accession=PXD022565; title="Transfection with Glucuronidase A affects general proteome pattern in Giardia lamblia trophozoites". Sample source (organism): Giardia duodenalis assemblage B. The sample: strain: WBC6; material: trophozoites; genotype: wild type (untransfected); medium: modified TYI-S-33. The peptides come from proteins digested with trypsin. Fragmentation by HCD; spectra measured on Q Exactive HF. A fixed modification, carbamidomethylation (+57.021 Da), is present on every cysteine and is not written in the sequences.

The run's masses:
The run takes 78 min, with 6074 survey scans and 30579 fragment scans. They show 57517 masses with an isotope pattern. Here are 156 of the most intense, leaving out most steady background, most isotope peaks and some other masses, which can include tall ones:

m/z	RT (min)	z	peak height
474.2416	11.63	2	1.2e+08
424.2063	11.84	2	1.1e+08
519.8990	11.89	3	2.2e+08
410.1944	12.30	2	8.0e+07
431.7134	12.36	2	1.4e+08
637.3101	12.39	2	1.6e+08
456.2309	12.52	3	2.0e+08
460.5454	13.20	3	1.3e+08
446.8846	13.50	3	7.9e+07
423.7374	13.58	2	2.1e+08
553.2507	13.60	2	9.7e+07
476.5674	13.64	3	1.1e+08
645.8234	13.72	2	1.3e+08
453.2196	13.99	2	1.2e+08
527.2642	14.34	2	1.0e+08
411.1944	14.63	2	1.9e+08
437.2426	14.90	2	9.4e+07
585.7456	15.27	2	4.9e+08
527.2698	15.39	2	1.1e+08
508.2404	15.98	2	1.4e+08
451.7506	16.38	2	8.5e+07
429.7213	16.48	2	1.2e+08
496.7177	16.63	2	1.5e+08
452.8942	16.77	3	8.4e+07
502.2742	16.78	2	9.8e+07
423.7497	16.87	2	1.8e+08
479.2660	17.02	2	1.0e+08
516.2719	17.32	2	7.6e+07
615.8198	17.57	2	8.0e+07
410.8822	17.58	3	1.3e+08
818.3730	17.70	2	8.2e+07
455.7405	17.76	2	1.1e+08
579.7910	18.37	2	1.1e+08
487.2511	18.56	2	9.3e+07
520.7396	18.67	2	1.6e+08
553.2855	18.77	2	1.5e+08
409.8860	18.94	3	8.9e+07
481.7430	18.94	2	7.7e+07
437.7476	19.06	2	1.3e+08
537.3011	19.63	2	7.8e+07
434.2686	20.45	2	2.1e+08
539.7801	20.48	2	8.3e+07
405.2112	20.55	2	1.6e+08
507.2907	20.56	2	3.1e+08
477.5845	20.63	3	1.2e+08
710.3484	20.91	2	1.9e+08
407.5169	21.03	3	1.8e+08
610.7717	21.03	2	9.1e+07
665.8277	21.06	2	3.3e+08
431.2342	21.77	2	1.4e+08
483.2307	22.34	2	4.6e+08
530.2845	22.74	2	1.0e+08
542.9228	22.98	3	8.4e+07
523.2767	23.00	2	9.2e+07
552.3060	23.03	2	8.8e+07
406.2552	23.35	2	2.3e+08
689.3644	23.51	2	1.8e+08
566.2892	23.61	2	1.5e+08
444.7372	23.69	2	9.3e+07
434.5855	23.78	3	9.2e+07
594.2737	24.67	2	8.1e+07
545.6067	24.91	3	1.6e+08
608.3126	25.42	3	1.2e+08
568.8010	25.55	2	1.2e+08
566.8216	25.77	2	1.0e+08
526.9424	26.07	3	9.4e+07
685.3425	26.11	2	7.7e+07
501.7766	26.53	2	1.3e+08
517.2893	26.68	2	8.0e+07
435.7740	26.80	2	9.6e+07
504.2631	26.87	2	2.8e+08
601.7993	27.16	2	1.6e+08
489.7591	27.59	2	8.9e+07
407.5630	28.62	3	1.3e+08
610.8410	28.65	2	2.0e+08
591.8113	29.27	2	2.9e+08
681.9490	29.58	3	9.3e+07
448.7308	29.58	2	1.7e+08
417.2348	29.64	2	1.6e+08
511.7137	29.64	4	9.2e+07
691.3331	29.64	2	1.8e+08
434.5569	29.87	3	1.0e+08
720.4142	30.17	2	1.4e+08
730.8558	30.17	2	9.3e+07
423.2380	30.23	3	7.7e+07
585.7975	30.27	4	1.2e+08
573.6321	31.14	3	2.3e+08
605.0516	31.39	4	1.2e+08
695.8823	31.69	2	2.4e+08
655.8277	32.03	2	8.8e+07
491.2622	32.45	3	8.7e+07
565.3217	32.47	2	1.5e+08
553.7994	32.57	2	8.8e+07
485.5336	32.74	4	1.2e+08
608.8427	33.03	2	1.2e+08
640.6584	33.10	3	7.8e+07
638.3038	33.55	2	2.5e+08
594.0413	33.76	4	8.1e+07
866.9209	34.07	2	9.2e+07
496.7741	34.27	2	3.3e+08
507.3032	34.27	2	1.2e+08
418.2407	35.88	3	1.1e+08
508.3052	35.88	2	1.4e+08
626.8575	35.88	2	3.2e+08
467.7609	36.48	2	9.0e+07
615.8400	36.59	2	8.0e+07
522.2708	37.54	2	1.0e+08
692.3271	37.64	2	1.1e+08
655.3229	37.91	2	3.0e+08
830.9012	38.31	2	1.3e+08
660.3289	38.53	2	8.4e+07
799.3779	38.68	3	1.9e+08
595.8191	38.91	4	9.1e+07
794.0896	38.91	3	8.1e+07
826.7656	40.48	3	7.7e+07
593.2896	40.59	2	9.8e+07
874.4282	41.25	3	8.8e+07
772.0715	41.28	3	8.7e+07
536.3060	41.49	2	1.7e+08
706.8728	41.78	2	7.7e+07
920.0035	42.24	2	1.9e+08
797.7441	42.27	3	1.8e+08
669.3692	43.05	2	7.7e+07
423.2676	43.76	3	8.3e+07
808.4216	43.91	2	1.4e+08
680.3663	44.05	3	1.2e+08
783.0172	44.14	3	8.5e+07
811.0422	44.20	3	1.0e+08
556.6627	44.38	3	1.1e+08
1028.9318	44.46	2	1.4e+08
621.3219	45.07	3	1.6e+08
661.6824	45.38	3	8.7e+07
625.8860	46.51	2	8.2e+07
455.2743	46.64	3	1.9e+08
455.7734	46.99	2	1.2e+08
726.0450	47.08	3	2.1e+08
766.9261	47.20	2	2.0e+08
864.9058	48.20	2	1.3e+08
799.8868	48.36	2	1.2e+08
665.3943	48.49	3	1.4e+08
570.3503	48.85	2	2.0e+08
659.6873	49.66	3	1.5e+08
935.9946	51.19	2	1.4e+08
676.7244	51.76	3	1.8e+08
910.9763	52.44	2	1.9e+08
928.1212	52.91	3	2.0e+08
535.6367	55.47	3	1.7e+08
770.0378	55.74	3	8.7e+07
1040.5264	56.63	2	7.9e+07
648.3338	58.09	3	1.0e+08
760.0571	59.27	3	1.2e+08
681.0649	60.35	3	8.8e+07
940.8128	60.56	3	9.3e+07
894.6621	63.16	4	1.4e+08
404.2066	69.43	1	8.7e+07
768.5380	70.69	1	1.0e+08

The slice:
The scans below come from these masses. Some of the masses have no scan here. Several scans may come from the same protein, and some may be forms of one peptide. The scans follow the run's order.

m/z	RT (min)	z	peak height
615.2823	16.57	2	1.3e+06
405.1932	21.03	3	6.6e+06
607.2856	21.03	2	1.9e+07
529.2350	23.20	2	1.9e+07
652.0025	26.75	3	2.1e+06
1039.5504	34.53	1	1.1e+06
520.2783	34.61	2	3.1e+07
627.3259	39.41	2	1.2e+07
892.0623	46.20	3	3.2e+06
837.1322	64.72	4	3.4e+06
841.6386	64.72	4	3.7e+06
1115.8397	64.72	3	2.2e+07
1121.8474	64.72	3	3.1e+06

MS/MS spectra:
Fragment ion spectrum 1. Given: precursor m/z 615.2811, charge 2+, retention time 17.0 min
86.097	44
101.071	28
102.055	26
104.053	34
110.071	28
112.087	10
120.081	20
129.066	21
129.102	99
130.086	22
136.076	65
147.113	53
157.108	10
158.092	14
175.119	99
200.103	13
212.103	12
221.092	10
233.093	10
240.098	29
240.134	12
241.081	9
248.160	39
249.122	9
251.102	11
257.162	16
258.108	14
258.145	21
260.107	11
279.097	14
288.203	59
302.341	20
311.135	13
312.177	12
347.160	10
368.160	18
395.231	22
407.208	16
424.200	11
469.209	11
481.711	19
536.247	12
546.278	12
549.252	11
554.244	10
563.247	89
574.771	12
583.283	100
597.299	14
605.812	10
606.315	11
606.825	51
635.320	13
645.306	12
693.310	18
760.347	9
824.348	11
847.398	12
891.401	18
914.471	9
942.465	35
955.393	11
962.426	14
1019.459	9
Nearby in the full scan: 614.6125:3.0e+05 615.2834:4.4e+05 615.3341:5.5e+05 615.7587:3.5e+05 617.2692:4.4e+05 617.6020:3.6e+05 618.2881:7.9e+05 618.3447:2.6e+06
Best hit: RFNQM[Oxidation]MMQK (confidence 90%)
Fragment annotation: 101.071 (Imm-Q); 104.053 (Imm-M); 112.087 (Imm-R-17); 120.081 (Imm-F); 129.102 (y1-18); 130.086 (y1-17); 147.113 (y1); 257.162 (y2-18); 258.145 (y2-17); 347.160 (b5^2+); 546.278 (b4); 583.283 (precursor-64^2+); 693.310 (b5); 824.348 (b6); 891.401 (b7-64); 955.393 (b7); 1019.459 (b8-64)

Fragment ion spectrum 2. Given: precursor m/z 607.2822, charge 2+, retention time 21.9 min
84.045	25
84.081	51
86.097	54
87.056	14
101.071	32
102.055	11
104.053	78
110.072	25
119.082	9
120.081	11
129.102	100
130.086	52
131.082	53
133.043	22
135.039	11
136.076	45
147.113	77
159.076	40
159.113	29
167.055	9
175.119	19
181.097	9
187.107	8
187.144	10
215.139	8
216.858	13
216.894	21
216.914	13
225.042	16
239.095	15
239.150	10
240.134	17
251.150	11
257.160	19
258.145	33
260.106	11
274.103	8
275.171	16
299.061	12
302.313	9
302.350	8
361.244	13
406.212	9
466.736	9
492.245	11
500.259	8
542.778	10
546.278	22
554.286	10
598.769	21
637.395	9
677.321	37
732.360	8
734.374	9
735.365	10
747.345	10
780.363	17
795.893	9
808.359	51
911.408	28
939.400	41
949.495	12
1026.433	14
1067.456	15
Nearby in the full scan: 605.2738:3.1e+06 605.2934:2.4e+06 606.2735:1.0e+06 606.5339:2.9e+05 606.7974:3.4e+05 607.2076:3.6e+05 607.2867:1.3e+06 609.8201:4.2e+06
Relative to scan 1, this peptide measures about 16.00 Da lighter. Recurring here: that scan's b4 and y1. Shifted by that mass: that scan's b5 to 677.321, b6 to 808.359, b7 to 939.400.
Best hit: RFNQMMMQK (confidence 90%)
Fragment annotation: 84.045 (Imm-Q-17); 84.081 (Imm-K-17); 87.056 (Imm-N); 101.071 (Imm-Q); 104.053 (Imm-M); 120.081 (Imm-F); 129.102 (y1-18); 130.086 (y1-17); 147.113 (y1); 257.160 (y2-18); 258.145 (y2-17); 275.171 (y2); 406.212 (y3); 546.278 (b4); 598.769 (precursor-17^2+); 677.321 (b5); 780.363 (a6); 808.359 (b6); 911.408 (a7); 939.400 (b7); 1067.456 (b8)

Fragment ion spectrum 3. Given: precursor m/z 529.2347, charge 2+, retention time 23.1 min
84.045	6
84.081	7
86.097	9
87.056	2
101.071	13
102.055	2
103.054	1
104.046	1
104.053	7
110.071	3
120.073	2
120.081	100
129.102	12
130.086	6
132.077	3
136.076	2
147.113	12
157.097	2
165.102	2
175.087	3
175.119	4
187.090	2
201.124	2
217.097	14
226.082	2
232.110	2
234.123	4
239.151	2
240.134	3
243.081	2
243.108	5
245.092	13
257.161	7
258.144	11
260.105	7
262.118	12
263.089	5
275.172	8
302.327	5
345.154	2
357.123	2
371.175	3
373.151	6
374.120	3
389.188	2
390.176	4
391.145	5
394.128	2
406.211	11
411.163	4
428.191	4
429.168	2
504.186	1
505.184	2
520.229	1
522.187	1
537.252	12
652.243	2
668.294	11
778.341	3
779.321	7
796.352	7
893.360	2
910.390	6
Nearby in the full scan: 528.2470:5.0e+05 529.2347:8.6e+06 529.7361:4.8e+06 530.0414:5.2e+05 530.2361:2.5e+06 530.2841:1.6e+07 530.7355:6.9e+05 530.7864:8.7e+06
Relative to scan 2, the neutral mass is about 156.10 Da lighter. Shared peaks include scan 2's y1, y2 and y3. Moved by the same mass: scan 2's b4 to 390.176 (b3 here).
Best hit: FNQMMMQK (confidence 99%)
Fragment annotation: 84.045 (Imm-Q-17); 84.081 (Imm-K-17); 87.056 (Imm-N); 101.071 (Imm-Q); 104.053 (Imm-M); 120.081 (Imm-F); 129.102 (y1-18); 130.086 (y1-17); 147.113 (y1); 232.110 (int QM-28); 234.123 (a2); 243.108 (int NQ); 245.092 (b2-17); 257.161 (y2-18); 258.144 (y2-17); 260.105 (int QM); 262.118 (b2); 263.089 (int MM); 275.172 (y2); 373.151 (b3-17); 389.188 (y3-17); 390.176 (b3); 391.145 (int QMM); 394.128 (int MMM); 406.211 (y3); 504.186 (b4-17); 520.229 (precursor-18^2+); 522.187 (int QMMM); 537.252 (y4); 668.294 (y5); 779.321 (y6-17); 796.352 (y6); 910.390 (y7)

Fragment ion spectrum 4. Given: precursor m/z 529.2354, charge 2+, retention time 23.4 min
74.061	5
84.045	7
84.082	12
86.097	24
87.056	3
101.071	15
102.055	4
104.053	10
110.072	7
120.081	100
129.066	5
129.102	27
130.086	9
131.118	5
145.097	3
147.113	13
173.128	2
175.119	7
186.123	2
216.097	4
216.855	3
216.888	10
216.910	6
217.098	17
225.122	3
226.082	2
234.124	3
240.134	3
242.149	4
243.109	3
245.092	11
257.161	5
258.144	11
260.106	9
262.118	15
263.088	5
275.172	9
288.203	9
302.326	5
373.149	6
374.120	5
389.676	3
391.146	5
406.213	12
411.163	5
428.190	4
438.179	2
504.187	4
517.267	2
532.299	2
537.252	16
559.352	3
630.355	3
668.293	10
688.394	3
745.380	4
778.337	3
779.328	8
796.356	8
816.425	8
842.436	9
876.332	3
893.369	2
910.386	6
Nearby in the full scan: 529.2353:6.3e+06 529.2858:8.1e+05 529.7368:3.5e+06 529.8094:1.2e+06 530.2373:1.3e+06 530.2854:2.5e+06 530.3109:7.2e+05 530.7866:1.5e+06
The same precursor as scan 3 and at about the same time. Shared peaks include that scan's b2, y1, y2, y3, y4, y5, y6 and y7.
Best hit: FNQMMMQK (confidence 99%)
Fragment annotation: 84.045 (Imm-Q-17); 84.082 (Imm-K-17); 87.056 (Imm-N); 101.071 (Imm-Q); 104.053 (Imm-M); 120.081 (Imm-F); 129.102 (y1-18); 130.086 (y1-17); 147.113 (y1); 234.124 (a2); 243.109 (int NQ); 245.092 (b2-17); 257.161 (y2-18); 258.144 (y2-17); 260.106 (int QM); 262.118 (b2); 263.088 (int MM); 275.172 (y2); 373.149 (b3-17); 391.146 (int QMM); 406.213 (y3); 504.187 (b4-17); 537.252 (y4); 668.293 (y5); 779.328 (y6-17); 796.356 (y6); 893.369 (y7-17); 910.386 (y7)

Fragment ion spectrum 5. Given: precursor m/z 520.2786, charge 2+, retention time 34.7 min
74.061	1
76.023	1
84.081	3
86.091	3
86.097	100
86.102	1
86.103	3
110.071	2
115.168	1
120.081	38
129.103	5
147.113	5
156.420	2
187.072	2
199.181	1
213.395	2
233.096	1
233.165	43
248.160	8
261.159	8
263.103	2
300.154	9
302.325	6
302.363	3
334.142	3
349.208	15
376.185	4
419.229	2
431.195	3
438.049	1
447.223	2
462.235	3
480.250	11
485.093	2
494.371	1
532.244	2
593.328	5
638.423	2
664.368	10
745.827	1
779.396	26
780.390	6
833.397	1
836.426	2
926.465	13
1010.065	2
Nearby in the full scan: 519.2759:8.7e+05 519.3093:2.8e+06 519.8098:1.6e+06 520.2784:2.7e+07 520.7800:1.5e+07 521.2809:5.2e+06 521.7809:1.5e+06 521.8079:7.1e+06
Best hit: IFDAIMTTK (confidence 99%)
Fragment annotation: 74.061 (Imm-T); 84.081 (Imm-K-17); 86.097 (Imm-L/I); 120.081 (Imm-F); 129.103 (y1-18); 147.113 (y1); 187.072 (int DA); 233.096 (int MT); 233.165 (a2); 248.160 (y2); 261.159 (b2); 263.103 (int FD); 300.154 (int DAI); 334.142 (int FDA); 349.208 (y3); 376.185 (b3); 419.229 (a4); 431.195 (int DAIM); 447.223 (b4); 462.235 (y4-18); 480.250 (y4); 593.328 (y5); 664.368 (y6); 779.396 (y7); 926.465 (y8)

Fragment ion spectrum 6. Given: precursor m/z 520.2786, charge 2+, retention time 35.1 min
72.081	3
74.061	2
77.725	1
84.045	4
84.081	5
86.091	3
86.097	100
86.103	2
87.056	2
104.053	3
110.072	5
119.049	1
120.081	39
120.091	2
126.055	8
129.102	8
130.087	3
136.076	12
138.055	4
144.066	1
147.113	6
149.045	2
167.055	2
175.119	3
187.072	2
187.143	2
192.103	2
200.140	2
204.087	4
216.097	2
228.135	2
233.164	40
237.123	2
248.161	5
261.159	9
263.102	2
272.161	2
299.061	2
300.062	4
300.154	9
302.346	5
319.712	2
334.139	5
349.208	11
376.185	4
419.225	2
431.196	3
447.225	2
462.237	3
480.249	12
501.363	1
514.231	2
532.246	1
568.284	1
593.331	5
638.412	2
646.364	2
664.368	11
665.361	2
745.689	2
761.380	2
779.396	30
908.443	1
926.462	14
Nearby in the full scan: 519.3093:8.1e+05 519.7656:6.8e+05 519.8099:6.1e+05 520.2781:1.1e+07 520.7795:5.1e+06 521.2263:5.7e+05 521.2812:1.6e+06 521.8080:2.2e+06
Same precursor as scan 5 and at about the same time. The peaks in common include that scan's y1, y2, y3, y4, y5, y6, y7 and y8.
Best hit: IFDAIMTTK (confidence 99%)
Fragment annotation: 74.061 (Imm-T); 84.081 (Imm-K-17); 86.097 (Imm-L/I); 104.053 (Imm-M); 120.081 (Imm-F); 129.102 (y1-18); 130.087 (y1-17); 147.113 (y1); 187.072 (int DA); 233.164 (a2); 248.161 (y2); 261.159 (b2); 263.102 (int FD); 300.154 (int DAI); 334.139 (int FDA); 349.208 (y3); 376.185 (b3); 419.225 (a4); 431.196 (int DAIM); 447.225 (b4); 462.237 (y4-18); 480.249 (y4); 593.331 (y5); 646.364 (y6-18); 664.368 (y6); 761.380 (y7-18); 779.396 (y7); 908.443 (y8-18); 926.462 (y8)

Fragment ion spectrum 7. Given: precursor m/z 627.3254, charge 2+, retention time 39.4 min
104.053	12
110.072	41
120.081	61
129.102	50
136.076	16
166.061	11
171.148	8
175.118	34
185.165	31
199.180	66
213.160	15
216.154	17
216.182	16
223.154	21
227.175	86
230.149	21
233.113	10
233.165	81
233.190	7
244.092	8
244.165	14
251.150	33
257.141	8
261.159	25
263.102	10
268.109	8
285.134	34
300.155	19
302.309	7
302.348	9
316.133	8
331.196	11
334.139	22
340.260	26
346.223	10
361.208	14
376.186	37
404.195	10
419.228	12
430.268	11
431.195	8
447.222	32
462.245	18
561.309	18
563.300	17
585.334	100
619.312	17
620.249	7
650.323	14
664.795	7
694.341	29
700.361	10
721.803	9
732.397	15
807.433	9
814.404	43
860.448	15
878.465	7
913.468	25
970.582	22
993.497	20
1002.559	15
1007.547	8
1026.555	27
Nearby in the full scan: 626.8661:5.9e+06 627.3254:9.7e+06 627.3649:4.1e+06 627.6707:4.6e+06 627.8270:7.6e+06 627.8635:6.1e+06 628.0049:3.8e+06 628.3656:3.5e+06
Relative to scan 5, the neutral mass is about 214.09 Da heavier. Shared peaks include that scan's b2, b3 and b4. Shifted by that mass: scan 5's y1 to 361.208 (y3 here), y3 to 563.300 (y5 here), y4 to 694.341 (y6 here), y5 to 807.433 (y7 here), y6 to 878.465 (y8 here).
Best hit: IFDAIMTTKVD (confidence 99%)
Fragment annotation: 104.053 (Imm-M); 120.081 (Imm-F); 233.113 (y2); 233.165 (a2); 261.159 (b2); 300.155 (int DAI); 331.196 (int TTK); 334.139 (int FDA); 361.208 (y3); 376.186 (b3); 419.228 (a4); 430.268 (int TTKV); 431.195 (int DAIM); 447.222 (b4); 563.300 (y5); 694.341 (y6); 807.433 (y7); 860.448 (y8-18); 878.465 (y8); 993.497 (y9)
Further peaks fit a co-eluting peptide: LLLVNDPVVDR, 2+, precursor 626.87. Ions: 175.118 (y1); 227.175 (b2); 340.260 (b3); 585.334 (y5); 700.361 (y6); 814.404 (y7); 913.468 (y8); 1026.555 (y9)

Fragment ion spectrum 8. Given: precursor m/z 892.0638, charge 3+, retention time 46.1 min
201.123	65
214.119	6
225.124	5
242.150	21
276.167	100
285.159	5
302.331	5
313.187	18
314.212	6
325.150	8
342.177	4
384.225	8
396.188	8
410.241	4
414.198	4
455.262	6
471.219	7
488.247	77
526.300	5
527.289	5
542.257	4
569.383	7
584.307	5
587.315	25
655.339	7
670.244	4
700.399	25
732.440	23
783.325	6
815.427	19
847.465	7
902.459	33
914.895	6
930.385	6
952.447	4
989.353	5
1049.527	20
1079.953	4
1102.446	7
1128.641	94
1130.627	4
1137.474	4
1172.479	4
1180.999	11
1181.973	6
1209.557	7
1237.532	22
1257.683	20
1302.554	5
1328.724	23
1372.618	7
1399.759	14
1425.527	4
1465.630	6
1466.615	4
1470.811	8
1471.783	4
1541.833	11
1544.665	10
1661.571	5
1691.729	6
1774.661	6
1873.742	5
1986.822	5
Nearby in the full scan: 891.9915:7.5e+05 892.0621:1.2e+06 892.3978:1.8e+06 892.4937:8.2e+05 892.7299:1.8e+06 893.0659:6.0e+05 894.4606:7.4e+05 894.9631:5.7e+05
Best hit: TVLSDNSEHFGDYCFSDLVPDTR (confidence 99%)
Fragment annotation: 201.123 (b2); 276.167 (y2); 285.159 (y5-18^2+); 314.212 (b3); 471.219 (y4-17); 488.247 (y4); 587.315 (y5); 700.399 (y6); 815.427 (y7); 902.459 (y8); 914.895 (y15^2+); 930.385 (b16^2+); 1049.527 (y9); 1079.953 (y18^2+); 1137.474 (y19^2+); 1172.479 (y20-17^2+); 1180.999 (y20^2+); 1209.557 (y10); 1237.532 (y21^2+); 1302.554 (b12); 1372.618 (y11); 1465.630 (b13); 1544.665 (y13); 1691.729 (y14)

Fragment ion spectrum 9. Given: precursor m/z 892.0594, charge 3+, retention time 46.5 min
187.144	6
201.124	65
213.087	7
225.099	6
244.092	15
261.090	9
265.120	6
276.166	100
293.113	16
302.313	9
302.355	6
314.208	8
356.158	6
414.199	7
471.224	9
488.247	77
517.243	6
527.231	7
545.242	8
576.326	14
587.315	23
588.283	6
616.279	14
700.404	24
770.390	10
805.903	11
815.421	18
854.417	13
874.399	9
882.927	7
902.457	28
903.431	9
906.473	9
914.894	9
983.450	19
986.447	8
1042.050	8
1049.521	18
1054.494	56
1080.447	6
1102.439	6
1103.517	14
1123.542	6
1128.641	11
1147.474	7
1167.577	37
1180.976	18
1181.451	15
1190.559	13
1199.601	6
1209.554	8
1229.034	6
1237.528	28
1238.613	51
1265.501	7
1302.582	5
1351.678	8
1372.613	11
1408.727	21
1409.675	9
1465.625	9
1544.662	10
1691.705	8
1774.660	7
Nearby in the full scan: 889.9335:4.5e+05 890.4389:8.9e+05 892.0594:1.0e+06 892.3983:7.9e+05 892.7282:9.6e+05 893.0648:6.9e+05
Same precursor as scan 8 and at about the same time. Recurring here: that scan's y9, y10, y11, y13, y14, y15^2+, y20^2+ and y21^2+.
Best hit: TVLSDNSEHFGDYCFSDLVPDTR (confidence 99%)
Fragment annotation: 201.124 (b2); 213.087 (int PD); 276.166 (y2); 314.208 (b3); 471.224 (y4-17); 488.247 (y4); 587.315 (y5); 700.404 (y6); 815.421 (y7); 902.457 (y8); 914.894 (y15^2+); 983.450 (b9); 1049.521 (y9); 1180.976 (y20^2+); 1209.554 (y10); 1229.034 (y21-17^2+); 1237.528 (y21^2+); 1302.582 (b12); 1372.613 (y11); 1465.625 (b13); 1544.662 (y13); 1691.705 (y14)

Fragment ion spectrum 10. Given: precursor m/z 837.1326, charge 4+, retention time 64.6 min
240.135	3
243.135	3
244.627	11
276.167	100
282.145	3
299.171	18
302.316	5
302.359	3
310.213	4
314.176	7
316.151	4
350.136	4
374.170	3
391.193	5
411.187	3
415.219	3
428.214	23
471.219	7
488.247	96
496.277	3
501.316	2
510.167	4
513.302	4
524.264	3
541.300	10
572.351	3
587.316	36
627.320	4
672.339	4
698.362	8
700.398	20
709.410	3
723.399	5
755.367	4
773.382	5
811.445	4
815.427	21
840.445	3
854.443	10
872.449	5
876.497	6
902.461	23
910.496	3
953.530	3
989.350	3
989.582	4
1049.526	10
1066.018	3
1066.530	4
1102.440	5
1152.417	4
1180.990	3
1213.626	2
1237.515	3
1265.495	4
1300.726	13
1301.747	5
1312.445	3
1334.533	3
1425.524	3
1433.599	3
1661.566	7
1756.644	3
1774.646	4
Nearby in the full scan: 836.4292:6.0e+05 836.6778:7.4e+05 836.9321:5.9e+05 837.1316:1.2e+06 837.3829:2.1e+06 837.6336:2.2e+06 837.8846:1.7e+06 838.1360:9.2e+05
Relative to scan 8, the neutral mass is about 671.33 Da heavier. Recurring here: scan 8's y2, y4, y5, y6, y7, y8, y9 and y20^2+. Shifted by that mass: scan 8's b2 to 872.449 (b8 here).
Best hit: NLAEIMTVLSDNSEHFGDYCFSDLVPDTR (confidence 99%)
Fragment annotation: 243.135 (int EI); 244.627 (y4^2+); 276.167 (y2); 282.145 (b3-17); 299.171 (b3); 310.213 (int LVP); 316.151 (int LSD); 350.136 (int FSD); 374.170 (y3-17); 391.193 (y3); 411.187 (b4-17); 415.219 (int VLSD); 428.214 (b4); 471.219 (y4-17); 488.247 (y4); 510.167 (int CFSD); 513.302 (a5); 541.300 (b5); 587.316 (y5); 672.339 (b6); 700.398 (y6); 773.382 (b7); 815.427 (y7); 854.443 (b8-18); 872.449 (b8); 902.461 (y8); 1049.526 (y9); 1180.990 (y20^2+)

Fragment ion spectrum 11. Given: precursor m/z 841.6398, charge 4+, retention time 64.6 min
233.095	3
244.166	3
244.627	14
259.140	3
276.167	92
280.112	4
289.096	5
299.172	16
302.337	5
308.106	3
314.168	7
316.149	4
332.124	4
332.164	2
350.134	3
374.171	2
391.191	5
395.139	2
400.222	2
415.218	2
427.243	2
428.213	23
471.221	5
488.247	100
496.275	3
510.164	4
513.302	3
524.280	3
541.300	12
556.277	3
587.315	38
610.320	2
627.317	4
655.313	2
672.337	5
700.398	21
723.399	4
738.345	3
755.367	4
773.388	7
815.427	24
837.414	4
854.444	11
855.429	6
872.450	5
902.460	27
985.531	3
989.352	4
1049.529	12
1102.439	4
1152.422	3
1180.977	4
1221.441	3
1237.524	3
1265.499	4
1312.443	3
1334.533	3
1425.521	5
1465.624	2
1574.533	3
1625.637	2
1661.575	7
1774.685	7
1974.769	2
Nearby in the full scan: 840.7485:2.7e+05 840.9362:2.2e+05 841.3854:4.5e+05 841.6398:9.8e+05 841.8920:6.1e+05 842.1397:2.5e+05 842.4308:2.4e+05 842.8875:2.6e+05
Best hit: NLAEIMTVLSDNSEH[Oxidation]FGDYCFSDLVPDTR selected as M+2 (confidence 90%)
Fragment annotation: 233.095 (int MT); 244.627 (y4^2+); 259.140 (y2-17); 276.167 (y2); 280.112 (int CF-28); 299.172 (b3); 308.106 (int CF); 314.168 (int LAE); 316.149 (int LSD); 332.124 (int FSD-18); 332.164 (int MTV); 350.134 (int FSD); 374.171 (y3-17); 391.191 (y3); 395.139 (int CFS); 400.222 (a4); 415.218 (int VLSD); 428.213 (b4); 471.221 (y4-17); 488.247 (y4); 510.164 (int CFSD); 513.302 (a5); 541.300 (b5); 587.315 (y5); 655.313 (b6-17); 672.337 (b6); 700.398 (y6); 773.388 (b7); 815.427 (y7); 854.444 (b8-18); 855.429 (b8-17); 872.450 (b8); 902.460 (y8); 985.531 (b9); 1049.529 (y9)

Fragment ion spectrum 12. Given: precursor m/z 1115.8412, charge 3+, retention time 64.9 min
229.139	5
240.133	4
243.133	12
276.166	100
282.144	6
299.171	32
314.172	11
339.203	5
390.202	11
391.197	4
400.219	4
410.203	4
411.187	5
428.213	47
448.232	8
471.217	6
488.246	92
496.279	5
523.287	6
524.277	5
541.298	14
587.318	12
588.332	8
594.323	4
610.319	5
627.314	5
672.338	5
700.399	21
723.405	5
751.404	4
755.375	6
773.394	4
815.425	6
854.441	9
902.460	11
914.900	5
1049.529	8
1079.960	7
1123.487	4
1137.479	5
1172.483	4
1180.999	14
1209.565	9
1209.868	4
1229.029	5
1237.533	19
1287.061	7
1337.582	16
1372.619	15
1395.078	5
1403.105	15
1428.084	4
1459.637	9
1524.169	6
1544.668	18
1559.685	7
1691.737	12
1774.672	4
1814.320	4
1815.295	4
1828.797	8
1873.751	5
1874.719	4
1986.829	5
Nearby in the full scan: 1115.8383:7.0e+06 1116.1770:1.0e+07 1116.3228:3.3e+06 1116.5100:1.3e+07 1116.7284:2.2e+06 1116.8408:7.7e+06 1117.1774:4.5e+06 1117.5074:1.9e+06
Same neutral mass as scan 10, in a different charge state and at about the same time. Recurring here: scan 10's y3, y4, y5, y6, y7, y8, y9 and y20^2+.
Best hit: NLAEIMTVLSDNSEHFGDYCFSDLVPDTR (confidence 99%)
Fragment annotation: 243.133 (int EI); 276.166 (y2); 282.144 (b3-17); 299.171 (b3); 314.172 (int LAE); 391.197 (y3); 400.219 (a4); 410.203 (b4-18); 411.187 (b4-17); 428.213 (b4); 471.217 (y4-17); 488.246 (y4); 523.287 (b5-18); 524.277 (b5-17); 541.298 (b5); 587.318 (y5); 672.338 (b6); 700.399 (y6); 755.375 (b7-18); 773.394 (b7); 815.425 (y7); 854.441 (b8-18); 902.460 (y8); 914.900 (y15^2+); 1049.529 (y9); 1079.960 (y18^2+); 1137.479 (y19^2+); 1172.483 (y20-17^2+); 1180.999 (y20^2+); 1209.565 (y10); 1229.029 (y21-17^2+); 1237.533 (y21^2+); 1287.061 (y22^2+); 1337.582 (y23^2+); 1372.619 (y11); 1403.105 (y24^2+); 1459.637 (y25^2+); 1524.169 (y26^2+); 1544.668 (y13); 1559.685 (y27^2+); 1691.737 (y14); 1828.797 (y15)

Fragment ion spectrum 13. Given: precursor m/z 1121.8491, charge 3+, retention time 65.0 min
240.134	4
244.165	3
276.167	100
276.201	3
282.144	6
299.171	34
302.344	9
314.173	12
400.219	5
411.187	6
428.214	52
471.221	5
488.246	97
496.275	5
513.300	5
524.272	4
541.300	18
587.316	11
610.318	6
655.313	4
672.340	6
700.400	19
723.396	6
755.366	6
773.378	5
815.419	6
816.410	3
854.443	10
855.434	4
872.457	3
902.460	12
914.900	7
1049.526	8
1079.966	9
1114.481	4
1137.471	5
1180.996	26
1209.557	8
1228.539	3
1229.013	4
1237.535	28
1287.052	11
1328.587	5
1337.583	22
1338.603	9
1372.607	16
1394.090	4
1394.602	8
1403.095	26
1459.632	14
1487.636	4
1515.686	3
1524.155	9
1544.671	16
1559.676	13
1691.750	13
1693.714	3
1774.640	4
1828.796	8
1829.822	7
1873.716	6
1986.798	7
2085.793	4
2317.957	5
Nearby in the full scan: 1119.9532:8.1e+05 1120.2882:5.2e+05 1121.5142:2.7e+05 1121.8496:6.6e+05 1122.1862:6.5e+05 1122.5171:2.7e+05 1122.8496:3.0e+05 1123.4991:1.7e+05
Best hit: NLAEIM[Oxidation]TVLSDNSEHFGDYCFSDLVPDTR selected as M+2 (confidence 90%)
Fragment annotation: 276.167 (y2); 282.144 (b3-17); 299.171 (b3); 314.173 (int LAE); 400.219 (a4); 411.187 (b4-17); 428.214 (b4); 471.221 (y4-17); 488.246 (y4); 513.300 (a5); 524.272 (b5-17); 541.300 (b5); 587.316 (y5); 700.400 (y6); 815.419 (y7); 902.460 (y8); 914.900 (y15^2+); 1049.526 (y9); 1079.966 (y18^2+); 1137.471 (y19^2+); 1180.996 (y20^2+); 1209.557 (y10); 1228.539 (y21-18^2+); 1229.013 (y21-17^2+); 1237.535 (y21^2+); 1287.052 (y22^2+); 1328.587 (y23-18^2+); 1337.583 (y23^2+); 1372.607 (y11); 1487.636 (y12); 1515.686 (b14-18); 1544.671 (y13); 1691.750 (y14); 1828.796 (y15)

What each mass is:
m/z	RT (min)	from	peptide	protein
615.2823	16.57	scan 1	RFNQM[Oxidation]MMQK	Gamma giardin (A0A132NQX6)
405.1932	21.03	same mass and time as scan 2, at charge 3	RFNQMMMQK	Gamma giardin (A0A132NQX6)
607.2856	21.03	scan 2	RFNQMMMQK	Gamma giardin (A0A132NQX6)
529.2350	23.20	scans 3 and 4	FNQMMMQK	Gamma giardin (A0A132NQX6)
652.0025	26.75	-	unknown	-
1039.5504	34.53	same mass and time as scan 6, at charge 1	IFDAIMTTK	Gamma giardin (A0A132NQX6)
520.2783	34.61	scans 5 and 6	IFDAIMTTK	Gamma giardin (A0A132NQX6)
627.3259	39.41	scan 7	IFDAIMTTKVD	Gamma giardin (A0A132NQX6)
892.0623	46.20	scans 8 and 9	TVLSDNSEHFGDYCFSDLVPDTR	Gamma giardin (A0A132NQX6)
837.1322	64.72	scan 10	NLAEIMTVLSDNSEHFGDYCFSDLVPDTR	Gamma giardin (A0A132NQX6)
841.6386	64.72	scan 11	NLAEIMTVLSDNSEH[Oxidation]FGDYCFSDLVPDTR selected as M+2	Gamma giardin (A0A132NQX6)
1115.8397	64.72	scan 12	NLAEIMTVLSDNSEHFGDYCFSDLVPDTR	Gamma giardin (A0A132NQX6)
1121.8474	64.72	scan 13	NLAEIM[Oxidation]TVLSDNSEHFGDYCFSDLVPDTR selected as M+2	Gamma giardin (A0A132NQX6)

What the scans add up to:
- Scans 1, 2, 3, 4, 5, 6, 7, 8, 9, 10, 11, 12 and 13: 6 peptides of Gamma giardin (QR46_3560, A0A132NQX6). These scans cover residues 263-311 of its 311 residues.